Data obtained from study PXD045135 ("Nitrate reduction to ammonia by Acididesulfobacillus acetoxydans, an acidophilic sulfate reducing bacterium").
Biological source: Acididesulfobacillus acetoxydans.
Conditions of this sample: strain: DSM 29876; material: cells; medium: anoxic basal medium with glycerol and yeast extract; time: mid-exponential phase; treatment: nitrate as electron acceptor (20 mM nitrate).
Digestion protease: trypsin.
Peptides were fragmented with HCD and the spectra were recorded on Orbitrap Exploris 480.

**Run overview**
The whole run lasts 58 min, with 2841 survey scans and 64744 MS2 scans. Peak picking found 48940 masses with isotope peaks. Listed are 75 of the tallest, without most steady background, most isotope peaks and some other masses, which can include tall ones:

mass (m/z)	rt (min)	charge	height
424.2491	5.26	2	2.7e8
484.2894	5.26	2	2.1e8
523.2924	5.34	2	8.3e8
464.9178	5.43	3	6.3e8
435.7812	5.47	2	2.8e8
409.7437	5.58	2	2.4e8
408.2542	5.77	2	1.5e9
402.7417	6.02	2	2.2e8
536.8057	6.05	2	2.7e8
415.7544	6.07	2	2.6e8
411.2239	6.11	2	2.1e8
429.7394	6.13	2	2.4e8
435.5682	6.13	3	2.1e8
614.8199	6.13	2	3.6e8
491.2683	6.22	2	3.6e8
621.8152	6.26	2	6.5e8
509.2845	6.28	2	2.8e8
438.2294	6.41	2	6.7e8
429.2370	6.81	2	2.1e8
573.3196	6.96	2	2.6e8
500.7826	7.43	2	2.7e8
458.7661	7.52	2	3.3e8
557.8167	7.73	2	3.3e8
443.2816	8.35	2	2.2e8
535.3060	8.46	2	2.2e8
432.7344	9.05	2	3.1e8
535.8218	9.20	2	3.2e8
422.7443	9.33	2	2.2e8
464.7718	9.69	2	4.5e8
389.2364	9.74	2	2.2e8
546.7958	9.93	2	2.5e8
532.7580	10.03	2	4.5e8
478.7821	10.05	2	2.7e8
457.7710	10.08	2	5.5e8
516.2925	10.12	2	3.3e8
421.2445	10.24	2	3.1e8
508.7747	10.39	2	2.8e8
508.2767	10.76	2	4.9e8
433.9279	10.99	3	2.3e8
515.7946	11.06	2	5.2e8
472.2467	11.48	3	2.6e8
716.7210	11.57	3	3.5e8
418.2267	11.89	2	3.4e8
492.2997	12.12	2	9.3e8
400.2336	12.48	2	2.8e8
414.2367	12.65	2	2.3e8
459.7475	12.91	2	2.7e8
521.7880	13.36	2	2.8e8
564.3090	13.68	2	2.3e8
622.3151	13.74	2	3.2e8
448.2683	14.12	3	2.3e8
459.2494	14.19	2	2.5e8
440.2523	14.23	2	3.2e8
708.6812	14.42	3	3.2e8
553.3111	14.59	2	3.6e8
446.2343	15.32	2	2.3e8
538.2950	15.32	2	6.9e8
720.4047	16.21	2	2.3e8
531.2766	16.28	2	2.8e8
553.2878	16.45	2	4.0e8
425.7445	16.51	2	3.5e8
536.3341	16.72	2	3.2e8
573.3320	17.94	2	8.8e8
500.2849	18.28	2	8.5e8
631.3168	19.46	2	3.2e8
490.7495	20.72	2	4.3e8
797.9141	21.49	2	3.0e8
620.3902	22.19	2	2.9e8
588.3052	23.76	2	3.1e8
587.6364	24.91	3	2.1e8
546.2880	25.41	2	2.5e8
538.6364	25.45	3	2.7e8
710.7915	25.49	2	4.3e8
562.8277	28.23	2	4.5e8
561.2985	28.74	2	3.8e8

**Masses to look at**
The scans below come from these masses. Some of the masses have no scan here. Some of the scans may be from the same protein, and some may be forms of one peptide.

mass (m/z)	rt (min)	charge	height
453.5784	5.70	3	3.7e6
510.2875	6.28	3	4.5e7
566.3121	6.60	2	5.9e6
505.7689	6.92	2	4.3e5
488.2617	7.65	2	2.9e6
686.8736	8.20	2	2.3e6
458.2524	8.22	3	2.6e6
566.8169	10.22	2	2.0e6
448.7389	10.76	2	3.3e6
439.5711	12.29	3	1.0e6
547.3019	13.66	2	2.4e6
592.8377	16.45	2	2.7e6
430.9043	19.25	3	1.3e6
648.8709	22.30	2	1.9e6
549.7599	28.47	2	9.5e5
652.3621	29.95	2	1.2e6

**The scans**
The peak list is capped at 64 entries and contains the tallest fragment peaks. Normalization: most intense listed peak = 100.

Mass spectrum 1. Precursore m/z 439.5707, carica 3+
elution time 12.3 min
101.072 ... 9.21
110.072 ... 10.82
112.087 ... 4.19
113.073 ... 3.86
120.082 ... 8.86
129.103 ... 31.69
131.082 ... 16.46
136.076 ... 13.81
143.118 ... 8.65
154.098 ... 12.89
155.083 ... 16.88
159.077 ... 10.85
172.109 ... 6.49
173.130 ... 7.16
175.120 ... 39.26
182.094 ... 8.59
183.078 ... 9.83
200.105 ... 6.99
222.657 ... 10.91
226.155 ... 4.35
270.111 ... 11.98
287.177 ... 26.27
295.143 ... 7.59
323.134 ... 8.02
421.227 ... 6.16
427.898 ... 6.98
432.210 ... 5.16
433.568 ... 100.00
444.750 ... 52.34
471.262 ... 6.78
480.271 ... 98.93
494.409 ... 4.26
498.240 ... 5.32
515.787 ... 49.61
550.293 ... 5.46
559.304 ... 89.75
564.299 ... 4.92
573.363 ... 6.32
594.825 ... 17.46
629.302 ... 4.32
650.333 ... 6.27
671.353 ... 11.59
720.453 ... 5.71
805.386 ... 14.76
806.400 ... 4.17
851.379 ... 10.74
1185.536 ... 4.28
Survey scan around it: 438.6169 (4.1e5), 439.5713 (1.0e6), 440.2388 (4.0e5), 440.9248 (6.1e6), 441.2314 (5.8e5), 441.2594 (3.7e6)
Explained peaks:
| m/z | ion |
|---|---|
| 101.072 | a1 |
| 112.087 | immonium R-NH3 |
| 131.082 | internal AS-CO |
| 159.077 | internal AS |
| 172.109 | a2 |
| 175.120 | y1 |
| 182.094 | b2-H2O |
| 183.078 | b2-NH3 |
| 200.105 | b2 |
| 222.657 | y3++ |
| 270.111 | b3-NH3 |
| 287.177 | y4++ |
| 433.568 | precursor-H2O+++ |
| 444.750 | y7++ |
| 471.262 | y8-H2O++ |
| 480.271 | y8++ |
| 515.787 | y9++ |
| 559.304 | y10++ |
| 594.825 | y11++ |
| 671.353 | y5-NH3 |
Interpretation: QASAASLDEIRR [99%]

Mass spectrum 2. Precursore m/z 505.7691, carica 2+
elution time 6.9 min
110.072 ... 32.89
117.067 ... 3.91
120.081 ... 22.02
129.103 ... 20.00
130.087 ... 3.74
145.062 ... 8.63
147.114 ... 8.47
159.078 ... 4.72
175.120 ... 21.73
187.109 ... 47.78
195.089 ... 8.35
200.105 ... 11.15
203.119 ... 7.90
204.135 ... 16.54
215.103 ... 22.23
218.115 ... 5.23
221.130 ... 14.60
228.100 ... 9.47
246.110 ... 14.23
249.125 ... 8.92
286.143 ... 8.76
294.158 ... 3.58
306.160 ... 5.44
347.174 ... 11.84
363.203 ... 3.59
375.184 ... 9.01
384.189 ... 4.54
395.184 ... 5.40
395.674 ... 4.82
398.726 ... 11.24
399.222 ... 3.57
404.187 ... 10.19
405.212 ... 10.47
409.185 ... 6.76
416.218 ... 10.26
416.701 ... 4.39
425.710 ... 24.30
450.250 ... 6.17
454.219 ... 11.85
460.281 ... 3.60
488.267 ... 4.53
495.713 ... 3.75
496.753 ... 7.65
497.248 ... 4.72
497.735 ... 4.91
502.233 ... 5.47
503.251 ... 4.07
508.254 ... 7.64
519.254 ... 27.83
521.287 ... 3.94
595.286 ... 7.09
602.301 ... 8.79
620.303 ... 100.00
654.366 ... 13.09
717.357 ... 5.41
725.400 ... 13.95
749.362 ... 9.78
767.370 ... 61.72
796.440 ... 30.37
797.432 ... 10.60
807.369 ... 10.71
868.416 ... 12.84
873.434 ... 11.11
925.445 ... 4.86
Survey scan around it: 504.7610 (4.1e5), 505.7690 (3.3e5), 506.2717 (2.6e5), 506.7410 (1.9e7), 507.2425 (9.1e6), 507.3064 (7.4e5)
Explained peaks:
| m/z | ion |
|---|---|
| 110.072 | immonium H |
| 129.103 | y1-H2O |
| 130.087 | y1-NH3 |
| 147.114 | y1 |
| 187.109 | a2 |
| 200.105 | internal AAG |
| 215.103 | b2 |
| 286.143 | b3 |
| 363.203 | y7++ |
| 398.726 | y8++ |
| 460.281 | y4 |
| 654.366 | y6 |
| 725.400 | y7 |
| 796.440 | y8 |
Interpretation: DVAAGHLAEK [99%]
Likely also present: SGTFTNTER, charge 2, m/z 506.74; its peaks: b2 145.062, y1 175.120, b3 246.110, y3 405.212, y4 519.254, y5 620.303, y8 925.445

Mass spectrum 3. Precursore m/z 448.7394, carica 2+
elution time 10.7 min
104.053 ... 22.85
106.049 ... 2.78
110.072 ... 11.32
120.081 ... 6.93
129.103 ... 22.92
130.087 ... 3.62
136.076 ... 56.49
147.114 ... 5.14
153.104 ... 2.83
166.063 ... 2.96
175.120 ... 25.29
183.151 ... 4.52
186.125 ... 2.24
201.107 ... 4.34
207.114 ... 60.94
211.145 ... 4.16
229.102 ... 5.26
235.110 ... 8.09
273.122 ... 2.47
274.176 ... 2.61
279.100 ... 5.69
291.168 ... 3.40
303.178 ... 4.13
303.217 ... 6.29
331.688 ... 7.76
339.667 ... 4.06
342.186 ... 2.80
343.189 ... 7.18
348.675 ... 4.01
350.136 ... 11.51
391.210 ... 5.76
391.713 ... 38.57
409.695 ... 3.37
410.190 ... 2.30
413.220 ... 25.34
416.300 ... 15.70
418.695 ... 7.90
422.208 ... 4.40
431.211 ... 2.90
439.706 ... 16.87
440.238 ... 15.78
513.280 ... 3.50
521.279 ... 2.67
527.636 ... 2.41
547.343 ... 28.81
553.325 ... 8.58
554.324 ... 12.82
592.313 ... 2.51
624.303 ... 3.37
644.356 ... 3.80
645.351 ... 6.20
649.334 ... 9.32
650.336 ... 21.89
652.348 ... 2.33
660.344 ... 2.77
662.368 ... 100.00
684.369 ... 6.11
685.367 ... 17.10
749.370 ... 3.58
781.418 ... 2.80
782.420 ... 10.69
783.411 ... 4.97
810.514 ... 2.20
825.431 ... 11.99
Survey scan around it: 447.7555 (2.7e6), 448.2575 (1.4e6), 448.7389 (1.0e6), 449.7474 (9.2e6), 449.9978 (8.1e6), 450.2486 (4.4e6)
Explained peaks:
| m/z | ion |
|---|---|
| 104.053 | immonium M |
| 136.076 | immonium Y |
| 175.120 | y1 |
| 207.114 | a2 |
| 235.110 | b2 |
| 274.176 | y4++ |
| 279.100 | internal YD |
| 303.217 | y2 |
| 331.688 | y5++ |
| 350.136 | b3 |
| 413.220 | y6++ |
| 416.300 | y3 |
| 547.343 | y4 |
| 644.356 | y5-H2O |
| 662.368 | y5 |
| 825.431 | y6 |
Interpretation: AYDMLKR [99%]
Likely also present: LPMIHGAR, charge 2, m/z 447.76; its peaks: b2 211.145, y3 303.178, b3 342.186, y4 440.238, y5 553.325, y6 684.369, y7 781.418

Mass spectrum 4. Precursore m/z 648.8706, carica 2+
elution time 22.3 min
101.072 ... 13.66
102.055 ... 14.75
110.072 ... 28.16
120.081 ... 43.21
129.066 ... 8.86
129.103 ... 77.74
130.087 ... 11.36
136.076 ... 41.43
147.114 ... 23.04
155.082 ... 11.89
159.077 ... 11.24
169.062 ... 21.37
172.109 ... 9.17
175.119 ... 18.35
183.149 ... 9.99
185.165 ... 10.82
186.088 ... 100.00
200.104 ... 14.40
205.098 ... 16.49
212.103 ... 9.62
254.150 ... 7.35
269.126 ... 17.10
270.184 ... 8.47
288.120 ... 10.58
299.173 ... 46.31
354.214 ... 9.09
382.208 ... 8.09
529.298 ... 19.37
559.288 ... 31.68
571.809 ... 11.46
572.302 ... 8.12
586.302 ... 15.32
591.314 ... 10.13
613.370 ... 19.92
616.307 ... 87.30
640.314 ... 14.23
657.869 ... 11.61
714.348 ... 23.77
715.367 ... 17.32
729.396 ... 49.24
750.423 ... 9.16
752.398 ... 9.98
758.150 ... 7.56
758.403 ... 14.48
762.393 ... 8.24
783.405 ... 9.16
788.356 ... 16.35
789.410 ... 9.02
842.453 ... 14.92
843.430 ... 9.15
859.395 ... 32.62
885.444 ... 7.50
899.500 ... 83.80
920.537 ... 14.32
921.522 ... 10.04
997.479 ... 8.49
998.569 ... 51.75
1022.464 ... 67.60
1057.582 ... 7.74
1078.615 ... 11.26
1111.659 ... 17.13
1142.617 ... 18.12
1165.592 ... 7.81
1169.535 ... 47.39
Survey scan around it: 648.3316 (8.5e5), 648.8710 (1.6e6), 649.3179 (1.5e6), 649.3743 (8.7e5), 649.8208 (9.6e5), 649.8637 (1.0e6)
Explained peaks:
| m/z | ion |
|---|---|
| 101.072 | immonium Q |
| 129.103 | y1-H2O |
| 130.087 | y1-NH3 |
| 147.114 | y1 |
| 169.062 | b2-NH3 |
| 186.088 | b2 |
| 269.126 | internal GPN |
| 270.184 | internal IVG |
| 299.173 | b3 |
| 382.208 | internal LGPN |
| 559.288 | y6 |
| 616.307 | y7 |
| 729.396 | y8 |
| 899.500 | y10 |
| 998.569 | y11 |
| 1111.659 | y12 |
Interpretation: GQIVGLLGPNGSGK [99%]
Likely also present: KFYASDYFTR, charge 2, m/z 649.32; its peaks: y1 175.119, y4 586.302, y7 859.395, b8 1022.464, y9 1169.535

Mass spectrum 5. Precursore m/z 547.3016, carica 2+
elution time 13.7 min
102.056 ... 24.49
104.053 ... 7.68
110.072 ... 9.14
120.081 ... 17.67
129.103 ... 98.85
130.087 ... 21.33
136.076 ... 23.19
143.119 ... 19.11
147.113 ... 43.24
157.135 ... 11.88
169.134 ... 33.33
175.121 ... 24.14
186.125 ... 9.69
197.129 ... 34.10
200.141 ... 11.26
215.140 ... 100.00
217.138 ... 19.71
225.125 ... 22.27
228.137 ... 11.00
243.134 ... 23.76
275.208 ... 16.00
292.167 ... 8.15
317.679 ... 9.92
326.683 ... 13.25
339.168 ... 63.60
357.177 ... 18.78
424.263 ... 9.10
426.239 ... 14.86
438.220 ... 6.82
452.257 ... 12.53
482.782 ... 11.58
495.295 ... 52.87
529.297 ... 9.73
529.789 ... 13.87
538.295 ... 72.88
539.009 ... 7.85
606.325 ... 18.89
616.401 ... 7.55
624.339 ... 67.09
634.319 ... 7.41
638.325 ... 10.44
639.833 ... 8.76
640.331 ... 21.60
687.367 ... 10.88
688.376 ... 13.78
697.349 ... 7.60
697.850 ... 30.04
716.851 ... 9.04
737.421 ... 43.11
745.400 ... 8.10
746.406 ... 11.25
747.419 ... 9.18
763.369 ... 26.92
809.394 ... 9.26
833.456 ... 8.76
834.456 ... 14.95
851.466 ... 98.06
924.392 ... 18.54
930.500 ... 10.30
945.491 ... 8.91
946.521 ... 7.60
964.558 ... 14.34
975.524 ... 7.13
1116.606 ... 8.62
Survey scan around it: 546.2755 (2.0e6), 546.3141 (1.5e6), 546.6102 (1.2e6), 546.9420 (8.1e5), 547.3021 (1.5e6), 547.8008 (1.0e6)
Explained peaks:
| m/z | ion |
|---|---|
| 102.056 | a1 |
| 129.103 | y1-H2O |
| 130.087 | y1-NH3 |
| 136.076 | immonium Y |
| 147.113 | y1 |
| 200.141 | internal LN-CO |
| 215.140 | a2 |
| 225.125 | b2-H2O |
| 228.137 | internal LN |
| 243.134 | b2 |
| 275.208 | y2 |
| 292.167 | internal YK |
| 339.168 | b3-H2O |
| 357.177 | b3 |
| 426.239 | y7++ |
| 452.257 | b4-H2O |
| 482.782 | y8++ |
| 495.295 | y4 |
| 538.295 | precursor-H2O++ |
| 606.325 | y5-H2O |
| 624.339 | y5 |
| 638.325 | b6-H2O |
| 737.421 | y6 |
| 833.456 | y7-H2O |
| 851.466 | y7 |
| 964.558 | y8 |
Interpretation: ELNLEGYKK [99%]

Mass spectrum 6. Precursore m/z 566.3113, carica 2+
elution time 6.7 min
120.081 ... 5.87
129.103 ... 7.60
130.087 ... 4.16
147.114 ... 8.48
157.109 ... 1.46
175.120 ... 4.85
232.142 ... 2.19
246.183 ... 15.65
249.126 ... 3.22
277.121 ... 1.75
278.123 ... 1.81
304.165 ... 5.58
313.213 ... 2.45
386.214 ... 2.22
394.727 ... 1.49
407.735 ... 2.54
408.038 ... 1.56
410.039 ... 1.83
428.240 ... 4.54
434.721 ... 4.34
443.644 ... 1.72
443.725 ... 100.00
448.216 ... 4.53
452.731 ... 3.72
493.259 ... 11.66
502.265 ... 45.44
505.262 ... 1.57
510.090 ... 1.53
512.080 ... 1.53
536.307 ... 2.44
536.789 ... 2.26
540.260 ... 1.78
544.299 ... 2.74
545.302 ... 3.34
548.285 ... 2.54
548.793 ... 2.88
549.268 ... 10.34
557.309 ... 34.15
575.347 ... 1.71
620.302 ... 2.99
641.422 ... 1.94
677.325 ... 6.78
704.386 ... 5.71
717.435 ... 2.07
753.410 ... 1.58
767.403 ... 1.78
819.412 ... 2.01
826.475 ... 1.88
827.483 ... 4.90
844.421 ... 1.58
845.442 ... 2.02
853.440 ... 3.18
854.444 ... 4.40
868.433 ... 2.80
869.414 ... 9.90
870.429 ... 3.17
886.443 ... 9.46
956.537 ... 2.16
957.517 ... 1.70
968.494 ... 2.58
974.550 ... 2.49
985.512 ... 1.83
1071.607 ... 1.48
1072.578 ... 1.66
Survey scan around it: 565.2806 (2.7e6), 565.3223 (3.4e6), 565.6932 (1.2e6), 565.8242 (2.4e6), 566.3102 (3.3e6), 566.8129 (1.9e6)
Explained peaks:
| m/z | ion |
|---|---|
| 129.103 | y1-H2O |
| 130.087 | y1-NH3 |
| 147.114 | y1 |
| 246.183 | y2 |
| 313.213 | b2 |
| 386.214 | b6++ |
| 428.240 | b3 |
| 434.721 | b7-H2O++ |
| 443.725 | b7++ |
| 493.259 | b8++ |
| 540.260 | b4-NH3 |
| 557.309 | precursor-H2O++ |
| 575.347 | y5 |
| 704.386 | y6 |
| 753.410 | b6-H2O |
| 819.412 | y7 |
| 868.433 | b7-H2O |
| 869.414 | b7-NH3 |
| 886.443 | b7 |
| 957.517 | a8 |
| 968.494 | b8-NH3 |
| 985.512 | b8 |
Interpretation: RRDELTDVK [99%]

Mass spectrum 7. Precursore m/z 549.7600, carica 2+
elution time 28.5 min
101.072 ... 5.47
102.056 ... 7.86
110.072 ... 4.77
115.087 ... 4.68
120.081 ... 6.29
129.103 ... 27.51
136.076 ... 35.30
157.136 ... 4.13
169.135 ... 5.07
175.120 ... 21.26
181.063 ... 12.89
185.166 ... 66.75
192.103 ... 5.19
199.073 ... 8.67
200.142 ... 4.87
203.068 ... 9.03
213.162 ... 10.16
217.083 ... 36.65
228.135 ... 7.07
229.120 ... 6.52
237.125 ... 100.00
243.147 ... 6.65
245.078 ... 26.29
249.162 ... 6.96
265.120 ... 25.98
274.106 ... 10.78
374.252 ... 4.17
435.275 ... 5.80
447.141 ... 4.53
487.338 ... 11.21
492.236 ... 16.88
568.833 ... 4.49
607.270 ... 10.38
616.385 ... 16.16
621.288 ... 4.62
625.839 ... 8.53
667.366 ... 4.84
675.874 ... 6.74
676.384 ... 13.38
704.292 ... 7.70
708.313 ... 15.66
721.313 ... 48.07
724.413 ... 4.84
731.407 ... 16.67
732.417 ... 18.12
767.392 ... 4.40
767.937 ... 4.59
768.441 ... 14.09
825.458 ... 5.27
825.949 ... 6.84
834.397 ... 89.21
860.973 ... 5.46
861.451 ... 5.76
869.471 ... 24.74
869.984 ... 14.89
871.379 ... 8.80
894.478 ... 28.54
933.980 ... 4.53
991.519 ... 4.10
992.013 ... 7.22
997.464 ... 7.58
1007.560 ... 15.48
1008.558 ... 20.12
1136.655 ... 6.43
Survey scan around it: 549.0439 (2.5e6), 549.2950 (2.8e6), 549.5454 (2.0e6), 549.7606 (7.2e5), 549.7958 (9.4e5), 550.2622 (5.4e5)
Explained peaks:
| m/z | ion |
|---|---|
| 136.076 | immonium Y |
| 175.120 | y1 |
| 237.125 | a2 |
| 265.120 | b2 |
| 492.236 | y3 |
| 607.270 | b5 |
| 704.292 | y5-NH3 |
| 721.313 | y5 |
| 834.397 | y6 |
| 997.464 | y7 |
Interpretation: TYLNDWMR [99%]
Likely also present: VIDESDALTNKLYDEIRAK, charge 4, m/z 549.04; its peaks: b2 213.162, y3 374.252, y4 487.338, y5 616.385, y6 731.407, y7 894.478, y8 1007.560

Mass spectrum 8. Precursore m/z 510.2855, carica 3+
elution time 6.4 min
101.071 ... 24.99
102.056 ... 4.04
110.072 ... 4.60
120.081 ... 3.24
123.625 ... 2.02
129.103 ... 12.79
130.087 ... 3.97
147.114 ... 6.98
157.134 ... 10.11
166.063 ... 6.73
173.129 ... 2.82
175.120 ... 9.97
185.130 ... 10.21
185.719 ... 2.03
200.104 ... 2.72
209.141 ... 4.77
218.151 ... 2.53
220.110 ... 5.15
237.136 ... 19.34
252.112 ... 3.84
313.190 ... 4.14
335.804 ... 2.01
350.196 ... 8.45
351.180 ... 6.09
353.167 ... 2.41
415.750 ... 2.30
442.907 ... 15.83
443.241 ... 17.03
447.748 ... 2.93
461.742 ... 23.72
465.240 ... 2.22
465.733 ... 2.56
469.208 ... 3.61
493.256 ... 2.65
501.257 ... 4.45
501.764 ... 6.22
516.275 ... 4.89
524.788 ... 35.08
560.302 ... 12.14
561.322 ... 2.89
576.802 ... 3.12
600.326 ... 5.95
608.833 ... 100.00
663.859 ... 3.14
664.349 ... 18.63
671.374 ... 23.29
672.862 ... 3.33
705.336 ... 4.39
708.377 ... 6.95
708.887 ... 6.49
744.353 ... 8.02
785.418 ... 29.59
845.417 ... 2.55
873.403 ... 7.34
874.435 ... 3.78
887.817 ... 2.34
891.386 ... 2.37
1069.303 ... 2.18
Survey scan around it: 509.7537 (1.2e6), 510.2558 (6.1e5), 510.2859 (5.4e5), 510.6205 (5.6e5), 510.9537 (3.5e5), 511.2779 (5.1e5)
Explained peaks:
| m/z | ion |
|---|---|
| 101.071 | immonium Q |
| 102.056 | immonium E |
| 110.072 | immonium H |
| 157.134 | a2 |
| 175.120 | y1 |
| 185.130 | b2 |
| 200.104 | internal AQ |
| 313.190 | b3 |
| 447.748 | y7++ |
| 516.275 | y9-NH3++ |
| 524.788 | y9++ |
| 560.302 | y10++ |
| 600.326 | y11-NH3++ |
| 608.833 | y11++ |
| 663.859 | y12-H2O++ |
| 664.349 | y12-NH3++ |
| 672.862 | y12++ |
| 708.377 | y13++ |
Interpretation: LAQPAPGPHEVTRR [99%]

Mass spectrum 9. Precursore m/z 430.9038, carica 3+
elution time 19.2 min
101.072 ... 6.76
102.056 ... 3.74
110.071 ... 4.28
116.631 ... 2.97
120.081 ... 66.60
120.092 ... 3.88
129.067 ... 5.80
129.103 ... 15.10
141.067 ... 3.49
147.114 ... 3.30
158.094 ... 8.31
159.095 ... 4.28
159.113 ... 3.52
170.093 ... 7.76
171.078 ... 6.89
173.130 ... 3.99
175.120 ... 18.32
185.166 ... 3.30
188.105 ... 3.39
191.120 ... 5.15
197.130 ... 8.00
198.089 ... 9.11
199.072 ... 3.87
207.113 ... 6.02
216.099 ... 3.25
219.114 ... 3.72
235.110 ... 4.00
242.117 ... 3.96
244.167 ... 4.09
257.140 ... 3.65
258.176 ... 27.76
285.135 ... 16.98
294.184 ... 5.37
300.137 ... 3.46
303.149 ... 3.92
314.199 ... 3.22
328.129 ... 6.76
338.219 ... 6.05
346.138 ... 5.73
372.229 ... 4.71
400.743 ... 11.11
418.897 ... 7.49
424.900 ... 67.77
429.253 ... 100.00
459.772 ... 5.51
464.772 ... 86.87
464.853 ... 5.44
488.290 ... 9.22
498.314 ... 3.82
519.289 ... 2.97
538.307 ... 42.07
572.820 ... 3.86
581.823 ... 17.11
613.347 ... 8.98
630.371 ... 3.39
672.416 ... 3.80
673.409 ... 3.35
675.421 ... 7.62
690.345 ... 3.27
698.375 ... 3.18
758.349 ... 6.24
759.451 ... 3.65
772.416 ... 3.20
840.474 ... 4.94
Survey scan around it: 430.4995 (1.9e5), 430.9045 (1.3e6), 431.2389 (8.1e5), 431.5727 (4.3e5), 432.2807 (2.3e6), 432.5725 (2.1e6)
Explained peaks:
| m/z | ion |
|---|---|
| 101.072 | a1 |
| 120.081 | immonium F |
| 129.067 | internal AG |
| 158.094 | y1-NH3 |
| 175.120 | y1 |
| 188.105 | a2 |
| 191.120 | internal FA-CO |
| 198.089 | b2-H2O |
| 199.072 | b2-NH3 |
| 207.113 | internal SF-CO |
| 216.099 | b2 |
| 219.114 | internal FA |
| 235.110 | internal SF |
| 258.176 | y4++ |
| 346.138 | b3-NH3 |
| 372.229 | y6++ |
| 400.743 | y7++ |
| 424.900 | precursor-H2O+++ |
| 429.253 | y8++ |
| 464.772 | y9++ |
| 498.314 | y4-NH3 |
| 538.307 | y10++ |
| 572.820 | y11-H2O++ |
| 581.823 | y11++ |
| 613.347 | y5-NH3 |
| 630.371 | y5 |
| 758.349 | b8-H2O |
| 840.474 | y8-NH3 |
Interpretation: QSFAGGLDAIRR [99%]

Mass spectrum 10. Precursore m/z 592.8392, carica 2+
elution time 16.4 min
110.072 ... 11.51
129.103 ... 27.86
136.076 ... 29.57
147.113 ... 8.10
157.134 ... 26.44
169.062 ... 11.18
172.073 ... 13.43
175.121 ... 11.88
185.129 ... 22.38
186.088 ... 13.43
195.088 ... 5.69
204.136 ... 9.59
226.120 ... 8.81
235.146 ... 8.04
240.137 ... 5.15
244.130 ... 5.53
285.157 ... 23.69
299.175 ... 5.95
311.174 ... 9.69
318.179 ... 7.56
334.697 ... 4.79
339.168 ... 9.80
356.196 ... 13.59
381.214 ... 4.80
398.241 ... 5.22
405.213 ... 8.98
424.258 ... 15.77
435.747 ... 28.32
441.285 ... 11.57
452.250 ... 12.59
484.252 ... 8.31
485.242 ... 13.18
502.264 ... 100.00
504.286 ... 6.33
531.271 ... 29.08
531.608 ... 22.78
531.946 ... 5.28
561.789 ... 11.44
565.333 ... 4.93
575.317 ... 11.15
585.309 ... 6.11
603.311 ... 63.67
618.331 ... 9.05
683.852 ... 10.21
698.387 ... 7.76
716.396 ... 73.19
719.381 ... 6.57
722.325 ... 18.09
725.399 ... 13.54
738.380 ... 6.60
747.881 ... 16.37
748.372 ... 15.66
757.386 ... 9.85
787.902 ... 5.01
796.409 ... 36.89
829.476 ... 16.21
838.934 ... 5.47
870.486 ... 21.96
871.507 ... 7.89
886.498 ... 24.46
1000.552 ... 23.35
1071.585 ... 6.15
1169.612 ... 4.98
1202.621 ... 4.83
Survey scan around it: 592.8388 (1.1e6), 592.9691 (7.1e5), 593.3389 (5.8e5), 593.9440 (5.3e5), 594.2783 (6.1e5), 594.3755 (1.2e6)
Explained peaks:
| m/z | ion |
|---|---|
| 129.103 | y1-H2O |
| 147.113 | y1 |
| 157.134 | a2 |
| 172.073 | internal NG |
| 185.129 | b2 |
| 186.088 | internal AN |
| 204.136 | y2 |
| 285.157 | internal NGL |
| 299.175 | b3 |
| 318.179 | y3 |
| 339.168 | b4-NH3 |
| 356.196 | b4 |
| 398.241 | internal NGLL |
| 405.213 | y4 |
| 452.250 | b5-NH3 |
| 484.252 | y5-H2O |
| 485.242 | y5-NH3 |
| 502.264 | y5 |
| 565.333 | b6-NH3 |
| 585.309 | y6-H2O |
| 603.311 | y6 |
| 698.387 | y7-H2O |
| 716.396 | y7 |
| 829.476 | y8 |
| 886.498 | y9 |
| 1000.552 | y10 |
| 1071.585 | y11 |
Interpretation: LANGLLTPSNGK [99%]

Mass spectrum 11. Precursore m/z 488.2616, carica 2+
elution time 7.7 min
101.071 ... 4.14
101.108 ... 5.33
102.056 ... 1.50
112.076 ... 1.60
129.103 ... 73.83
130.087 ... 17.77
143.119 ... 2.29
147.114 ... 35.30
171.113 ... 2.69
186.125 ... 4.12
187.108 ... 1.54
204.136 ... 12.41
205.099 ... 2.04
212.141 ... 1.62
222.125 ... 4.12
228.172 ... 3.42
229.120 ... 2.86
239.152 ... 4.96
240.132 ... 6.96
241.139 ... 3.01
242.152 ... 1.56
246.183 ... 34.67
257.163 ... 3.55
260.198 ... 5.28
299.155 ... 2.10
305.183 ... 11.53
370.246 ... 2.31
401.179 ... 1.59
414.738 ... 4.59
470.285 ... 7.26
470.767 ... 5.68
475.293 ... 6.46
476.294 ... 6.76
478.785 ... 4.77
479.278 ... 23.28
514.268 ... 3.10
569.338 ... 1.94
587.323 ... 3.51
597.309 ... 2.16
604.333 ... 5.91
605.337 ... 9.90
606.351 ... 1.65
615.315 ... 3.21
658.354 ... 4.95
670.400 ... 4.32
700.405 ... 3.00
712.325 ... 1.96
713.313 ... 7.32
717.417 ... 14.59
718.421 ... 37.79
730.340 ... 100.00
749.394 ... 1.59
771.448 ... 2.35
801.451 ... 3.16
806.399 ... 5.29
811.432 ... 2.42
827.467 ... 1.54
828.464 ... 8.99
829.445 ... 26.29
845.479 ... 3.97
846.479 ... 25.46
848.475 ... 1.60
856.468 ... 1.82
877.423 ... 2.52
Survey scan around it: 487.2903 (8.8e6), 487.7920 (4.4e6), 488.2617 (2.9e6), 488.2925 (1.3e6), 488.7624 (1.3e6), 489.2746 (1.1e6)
Relative to scan 6, this peptide measures about 156.10 Da lighter. The peaks in common include scan 6's y1 and y2. Moved by the same mass: that scan's b7 to 730.340 (b6 here).
Explained peaks:
| m/z | ion |
|---|---|
| 101.108 | immonium K |
| 102.056 | immonium E |
| 129.103 | y1-H2O |
| 130.087 | y1-NH3 |
| 147.114 | y1 |
| 228.172 | y2-H2O |
| 246.183 | y2 |
| 299.155 | b5-H2O++ |
| 401.179 | b3 |
| 514.268 | b4 |
| 597.309 | b5-H2O |
| 615.315 | b5 |
| 712.325 | b6-H2O |
| 713.313 | b6-NH3 |
| 730.340 | b6 |
Interpretation: RDELTDVK [98%]
Likely also present: KQLEGLTGK, charge 2, m/z 487.29; its peaks: y2 204.136, b2 257.163, y3 305.183, b3 370.246, y5 475.293, y6 604.333, y7 717.417, b8 827.467, y8 845.479

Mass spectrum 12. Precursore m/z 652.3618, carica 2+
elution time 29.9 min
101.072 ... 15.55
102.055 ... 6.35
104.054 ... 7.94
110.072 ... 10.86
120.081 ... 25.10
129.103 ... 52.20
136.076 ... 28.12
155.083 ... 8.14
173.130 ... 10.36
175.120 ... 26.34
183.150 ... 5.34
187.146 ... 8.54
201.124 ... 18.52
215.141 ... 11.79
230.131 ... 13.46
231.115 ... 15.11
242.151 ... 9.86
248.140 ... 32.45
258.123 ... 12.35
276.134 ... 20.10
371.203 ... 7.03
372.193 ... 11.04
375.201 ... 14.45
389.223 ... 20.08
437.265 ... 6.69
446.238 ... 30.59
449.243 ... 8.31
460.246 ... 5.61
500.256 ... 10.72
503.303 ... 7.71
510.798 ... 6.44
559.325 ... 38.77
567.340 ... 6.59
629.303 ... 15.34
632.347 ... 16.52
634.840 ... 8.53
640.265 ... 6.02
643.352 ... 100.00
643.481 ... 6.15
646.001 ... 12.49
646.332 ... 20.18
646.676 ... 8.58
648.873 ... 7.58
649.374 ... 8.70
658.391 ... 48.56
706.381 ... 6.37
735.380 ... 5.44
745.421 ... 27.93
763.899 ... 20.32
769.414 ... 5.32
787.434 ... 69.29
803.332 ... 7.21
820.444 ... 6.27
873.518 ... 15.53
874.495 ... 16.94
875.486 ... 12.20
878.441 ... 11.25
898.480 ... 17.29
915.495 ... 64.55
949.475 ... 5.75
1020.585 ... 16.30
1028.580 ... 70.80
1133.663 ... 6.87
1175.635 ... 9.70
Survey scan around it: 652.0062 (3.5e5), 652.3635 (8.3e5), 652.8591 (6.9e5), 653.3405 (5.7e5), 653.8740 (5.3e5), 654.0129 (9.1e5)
Explained peaks:
| m/z | ion |
|---|---|
| 101.072 | a1 |
| 102.055 | immonium E |
| 120.081 | immonium F |
| 175.120 | y1 |
| 242.151 | internal LQ |
| 248.140 | a2 |
| 258.123 | b2-H2O |
| 276.134 | b2 |
| 372.193 | b3-NH3 |
| 375.201 | y3 |
| 389.223 | b3 |
| 446.238 | y4 |
| 449.243 | y8-H2O++ |
| 500.256 | b4-NH3 |
| 559.325 | y5 |
| 629.303 | b5-NH3 |
| 643.352 | precursor-H2O++ |
| 646.332 | b5 |
| 658.391 | y6 |
| 769.414 | y7-H2O |
| 787.434 | y7 |
| 898.480 | y8-NH3 |
| 915.495 | y8 |
| 1028.580 | y9 |
| 1175.635 | y10 |
Interpretation: QFLQEVIAAER [99%]

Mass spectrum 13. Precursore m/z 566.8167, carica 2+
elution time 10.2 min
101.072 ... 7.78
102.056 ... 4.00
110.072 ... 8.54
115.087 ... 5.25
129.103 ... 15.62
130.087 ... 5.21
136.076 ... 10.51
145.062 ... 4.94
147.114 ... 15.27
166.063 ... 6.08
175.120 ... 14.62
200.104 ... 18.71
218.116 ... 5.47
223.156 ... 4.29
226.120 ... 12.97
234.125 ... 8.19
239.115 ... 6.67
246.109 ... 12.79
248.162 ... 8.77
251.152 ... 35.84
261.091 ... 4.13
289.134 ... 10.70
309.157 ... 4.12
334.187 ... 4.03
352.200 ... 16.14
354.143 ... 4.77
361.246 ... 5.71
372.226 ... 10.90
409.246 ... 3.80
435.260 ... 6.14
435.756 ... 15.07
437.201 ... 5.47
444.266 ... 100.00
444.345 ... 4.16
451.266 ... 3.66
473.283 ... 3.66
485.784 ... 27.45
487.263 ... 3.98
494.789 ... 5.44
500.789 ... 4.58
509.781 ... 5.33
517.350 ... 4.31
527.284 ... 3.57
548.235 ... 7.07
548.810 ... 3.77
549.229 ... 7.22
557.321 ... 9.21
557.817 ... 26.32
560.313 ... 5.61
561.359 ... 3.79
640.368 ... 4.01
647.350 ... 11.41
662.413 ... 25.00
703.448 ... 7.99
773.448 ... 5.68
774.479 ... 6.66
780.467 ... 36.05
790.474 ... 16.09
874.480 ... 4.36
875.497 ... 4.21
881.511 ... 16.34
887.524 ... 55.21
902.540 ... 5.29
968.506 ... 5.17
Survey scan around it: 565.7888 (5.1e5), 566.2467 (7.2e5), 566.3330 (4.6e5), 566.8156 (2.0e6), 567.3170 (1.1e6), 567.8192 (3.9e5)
Explained peaks:
| m/z | ion |
|---|---|
| 101.072 | immonium Q |
| 129.103 | y1-H2O |
| 130.087 | y1-NH3 |
| 145.062 | b2 |
| 147.114 | y1 |
| 218.116 | a3 |
| 226.120 | internal PQ |
| 246.109 | b3 |
| 248.162 | y2 |
| 361.246 | y3 |
| 435.260 | y8-H2O++ |
| 435.756 | y8-NH3++ |
| 444.266 | y8++ |
| 485.784 | y9-H2O++ |
| 494.789 | y9++ |
| 527.284 | internal PQTTV |
| 557.817 | precursor-H2O++ |
| 561.359 | y5 |
| 640.368 | internal PQTTVL |
| 662.413 | y6 |
| 773.448 | y7-NH3 |
| 790.474 | y7 |
| 887.524 | y8 |
| 968.506 | b10-H2O |
Interpretation: SGTPQTTVLTK [99%]
Likely also present: LHTPPLTPQK, charge 2, m/z 566.33; its peaks: b2 251.152, b3 352.200, y3 372.226, y7 780.467, y8 881.511

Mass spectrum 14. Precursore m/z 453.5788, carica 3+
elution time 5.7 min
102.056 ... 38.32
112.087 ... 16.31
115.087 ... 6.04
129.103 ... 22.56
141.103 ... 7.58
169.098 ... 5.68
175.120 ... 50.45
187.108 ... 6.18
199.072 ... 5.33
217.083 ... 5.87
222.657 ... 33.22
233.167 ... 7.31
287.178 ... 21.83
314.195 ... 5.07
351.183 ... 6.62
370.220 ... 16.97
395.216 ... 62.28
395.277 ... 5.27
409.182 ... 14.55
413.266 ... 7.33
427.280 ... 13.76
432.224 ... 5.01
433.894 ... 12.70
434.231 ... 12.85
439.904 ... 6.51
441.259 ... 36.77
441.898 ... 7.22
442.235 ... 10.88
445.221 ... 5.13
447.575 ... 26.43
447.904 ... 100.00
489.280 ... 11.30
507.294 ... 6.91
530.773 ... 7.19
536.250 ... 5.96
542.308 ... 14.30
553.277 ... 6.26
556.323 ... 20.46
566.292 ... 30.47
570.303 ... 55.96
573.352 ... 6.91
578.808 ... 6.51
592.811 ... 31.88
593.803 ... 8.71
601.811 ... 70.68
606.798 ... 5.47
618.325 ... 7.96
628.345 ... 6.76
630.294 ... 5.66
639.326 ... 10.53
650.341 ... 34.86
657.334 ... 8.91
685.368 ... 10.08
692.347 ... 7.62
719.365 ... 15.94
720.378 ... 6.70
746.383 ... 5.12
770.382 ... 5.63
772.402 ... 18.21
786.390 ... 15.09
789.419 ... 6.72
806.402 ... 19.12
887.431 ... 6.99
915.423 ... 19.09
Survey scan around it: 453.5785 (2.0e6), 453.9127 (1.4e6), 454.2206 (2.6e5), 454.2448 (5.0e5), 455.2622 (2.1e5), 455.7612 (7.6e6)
Explained peaks:
| m/z | ion |
|---|---|
| 102.056 | immonium E |
| 112.087 | immonium R-NH3 |
| 175.120 | y1 |
| 199.072 | internal ES-H2O |
| 217.083 | internal ES |
| 222.657 | y3++ |
| 287.178 | y4++ |
| 314.195 | y2-NH3 |
| 370.220 | b4 |
| 395.216 | y6++ |
| 413.266 | a5 |
| 427.280 | y3-NH3 |
| 441.259 | b5 |
| 447.575 | precursor-H2O+++ |
| 447.904 | precursor-NH3+++ |
| 530.773 | y9++ |
| 542.308 | a6 |
| 553.277 | b6-NH3 |
| 556.323 | y4-NH3 |
| 566.292 | y10++ |
| 570.303 | b6 |
| 573.352 | y4 |
| 592.811 | b11++ |
| 601.811 | y11++ |
| 639.326 | b7-H2O |
| 657.334 | b7 |
| 685.368 | y5-NH3 |
| 772.402 | y6-NH3 |
| 789.419 | y6 |
| 887.431 | a9 |
| 915.423 | b9 |
Interpretation: RAAAAESEELRR [99%]

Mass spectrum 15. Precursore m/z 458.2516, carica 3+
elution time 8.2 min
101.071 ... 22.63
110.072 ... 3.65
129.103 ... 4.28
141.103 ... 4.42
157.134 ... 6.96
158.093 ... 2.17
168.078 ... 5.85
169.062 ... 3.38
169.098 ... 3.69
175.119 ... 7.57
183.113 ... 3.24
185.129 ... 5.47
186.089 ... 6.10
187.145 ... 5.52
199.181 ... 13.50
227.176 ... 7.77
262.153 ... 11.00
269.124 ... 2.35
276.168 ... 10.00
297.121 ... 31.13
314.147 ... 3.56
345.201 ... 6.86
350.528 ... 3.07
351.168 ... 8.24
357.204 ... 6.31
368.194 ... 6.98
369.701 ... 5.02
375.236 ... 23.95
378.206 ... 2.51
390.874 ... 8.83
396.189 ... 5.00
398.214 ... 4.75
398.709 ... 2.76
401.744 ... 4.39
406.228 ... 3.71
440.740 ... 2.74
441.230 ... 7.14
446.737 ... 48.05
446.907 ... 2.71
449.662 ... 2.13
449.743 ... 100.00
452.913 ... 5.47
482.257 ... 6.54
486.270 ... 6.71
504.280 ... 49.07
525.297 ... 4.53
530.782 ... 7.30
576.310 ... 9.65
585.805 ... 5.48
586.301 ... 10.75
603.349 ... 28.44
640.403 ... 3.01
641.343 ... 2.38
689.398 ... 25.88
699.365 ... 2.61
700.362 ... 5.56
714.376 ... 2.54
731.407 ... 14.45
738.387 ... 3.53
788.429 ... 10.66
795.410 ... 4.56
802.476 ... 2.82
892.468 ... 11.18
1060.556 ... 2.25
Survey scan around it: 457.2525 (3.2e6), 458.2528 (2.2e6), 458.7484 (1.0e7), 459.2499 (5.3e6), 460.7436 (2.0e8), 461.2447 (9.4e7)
Against scan 8, this peptide measures about 156.10 Da lighter. Shared peaks include scan 8's b2 and y1. Moved by the same mass, divided by the ion's charge: that scan's y7++ to 369.701 (y6++ here), y9++ to 446.737 (y8++ here), y10++ to 482.257 (y9++ here), y11++ to 530.782 (y10++ here).
Explained peaks:
| m/z | ion |
|---|---|
| 101.071 | immonium Q |
| 110.072 | immonium H |
| 157.134 | a2 |
| 158.093 | y1-NH3 |
| 175.119 | y1 |
| 185.129 | b2 |
| 276.168 | y2 |
| 368.194 | internal AQPA |
| 369.701 | y6++ |
| 375.236 | y3 |
| 398.214 | y7++ |
| 446.737 | y8++ |
| 482.257 | y9++ |
| 486.270 | y4-H2O |
| 504.280 | y4 |
| 530.782 | y10++ |
| 585.805 | y11-H2O++ |
| 586.301 | y11-NH3++ |
| 641.343 | y5 |
| 738.387 | y6 |
| 795.410 | y7 |
| 892.468 | y8 |
| 1060.556 | y10 |
Interpretation: LAQPAPGPHEVTR [99%]
Likely also present: QGQVELSR, charge 2, m/z 458.75; its peaks: b2 186.089, y2 262.153, b3 314.147, y5 603.349, y6 731.407, y7 788.429

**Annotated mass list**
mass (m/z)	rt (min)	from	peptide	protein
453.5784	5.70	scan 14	RAAAAESEELRR	Small acid-soluble spore protein, alpha/beta-type, conserved site (A0A8S0W237)
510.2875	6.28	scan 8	LAQPAPGPHEVTRR	Small acid-soluble spore protein, alpha/beta-type, conserved site (A0A8S0W237)
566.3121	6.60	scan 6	RRDELTDVK	Probable butyrate:acetyl-CoA coenzyme A-transferase (A0A8S0WH28)
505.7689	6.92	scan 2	DVAAGHLAEK	HAMP domain protein (A0A8S0Y3L6)
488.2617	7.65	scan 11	RDELTDVK	Probable butyrate:acetyl-CoA coenzyme A-transferase (A0A8S0WH28)
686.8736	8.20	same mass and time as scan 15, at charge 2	LAQPAPGPHEVTR	Small acid-soluble spore protein, alpha/beta-type, conserved site (A0A8S0W237)
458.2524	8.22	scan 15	LAQPAPGPHEVTR	Small acid-soluble spore protein, alpha/beta-type, conserved site (A0A8S0W237)
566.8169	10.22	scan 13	SGTPQTTVLTK	Small acid-soluble spore protein, alpha/beta-type, conserved site (A0A8S0W237)
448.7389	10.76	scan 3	AYDMLKR	ABC transporter (A0A8S0W245)
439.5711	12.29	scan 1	QASAASLDEIRR	Small acid-soluble spore protein, alpha/beta-type, conserved site (A0A8S0W237)
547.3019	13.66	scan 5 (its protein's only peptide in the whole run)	ELNLEGYKK	Carbohydrate kinase PfkB (A0A8S0WQG7) (rests on one peptide)
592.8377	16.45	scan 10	LANGLLTPSNGK	ABC transporter (A0A8S0W245)
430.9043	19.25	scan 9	QSFAGGLDAIRR	Small acid-soluble spore protein, alpha/beta-type, conserved site (A0A8S0W237)
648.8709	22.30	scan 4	GQIVGLLGPNGSGK	ABC transporter (A0A8S0W245)
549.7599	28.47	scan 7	TYLNDWMR	ABC transporter (A0A8S0W245)
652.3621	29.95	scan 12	QFLQEVIAAER	rsgA

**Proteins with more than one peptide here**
- Scans 1, 8, 9, 13, 14 and 15: 6 peptides of Small acid-soluble spore protein, alpha/beta-type, conserved site (DEACI_0550, A0A8S0W237). These scans cover residues 80-90, 338-351, 465-476, 487-498 and 542-553 of its 663 residues.
- Scans 3, 4, 7 and 10: 4 peptides of ABC transporter (DEACI_1011, A0A8S0W245). These scans cover residues 30-43, 49-60, 83-90 and 110-116 of its 232 residues.
- Scans 6 and 11: 2 peptides of Probable butyrate:acetyl-CoA coenzyme A-transferase (DEACI_2849, A0A8S0WH28). These scans cover residues 45-53 of its 444 residues.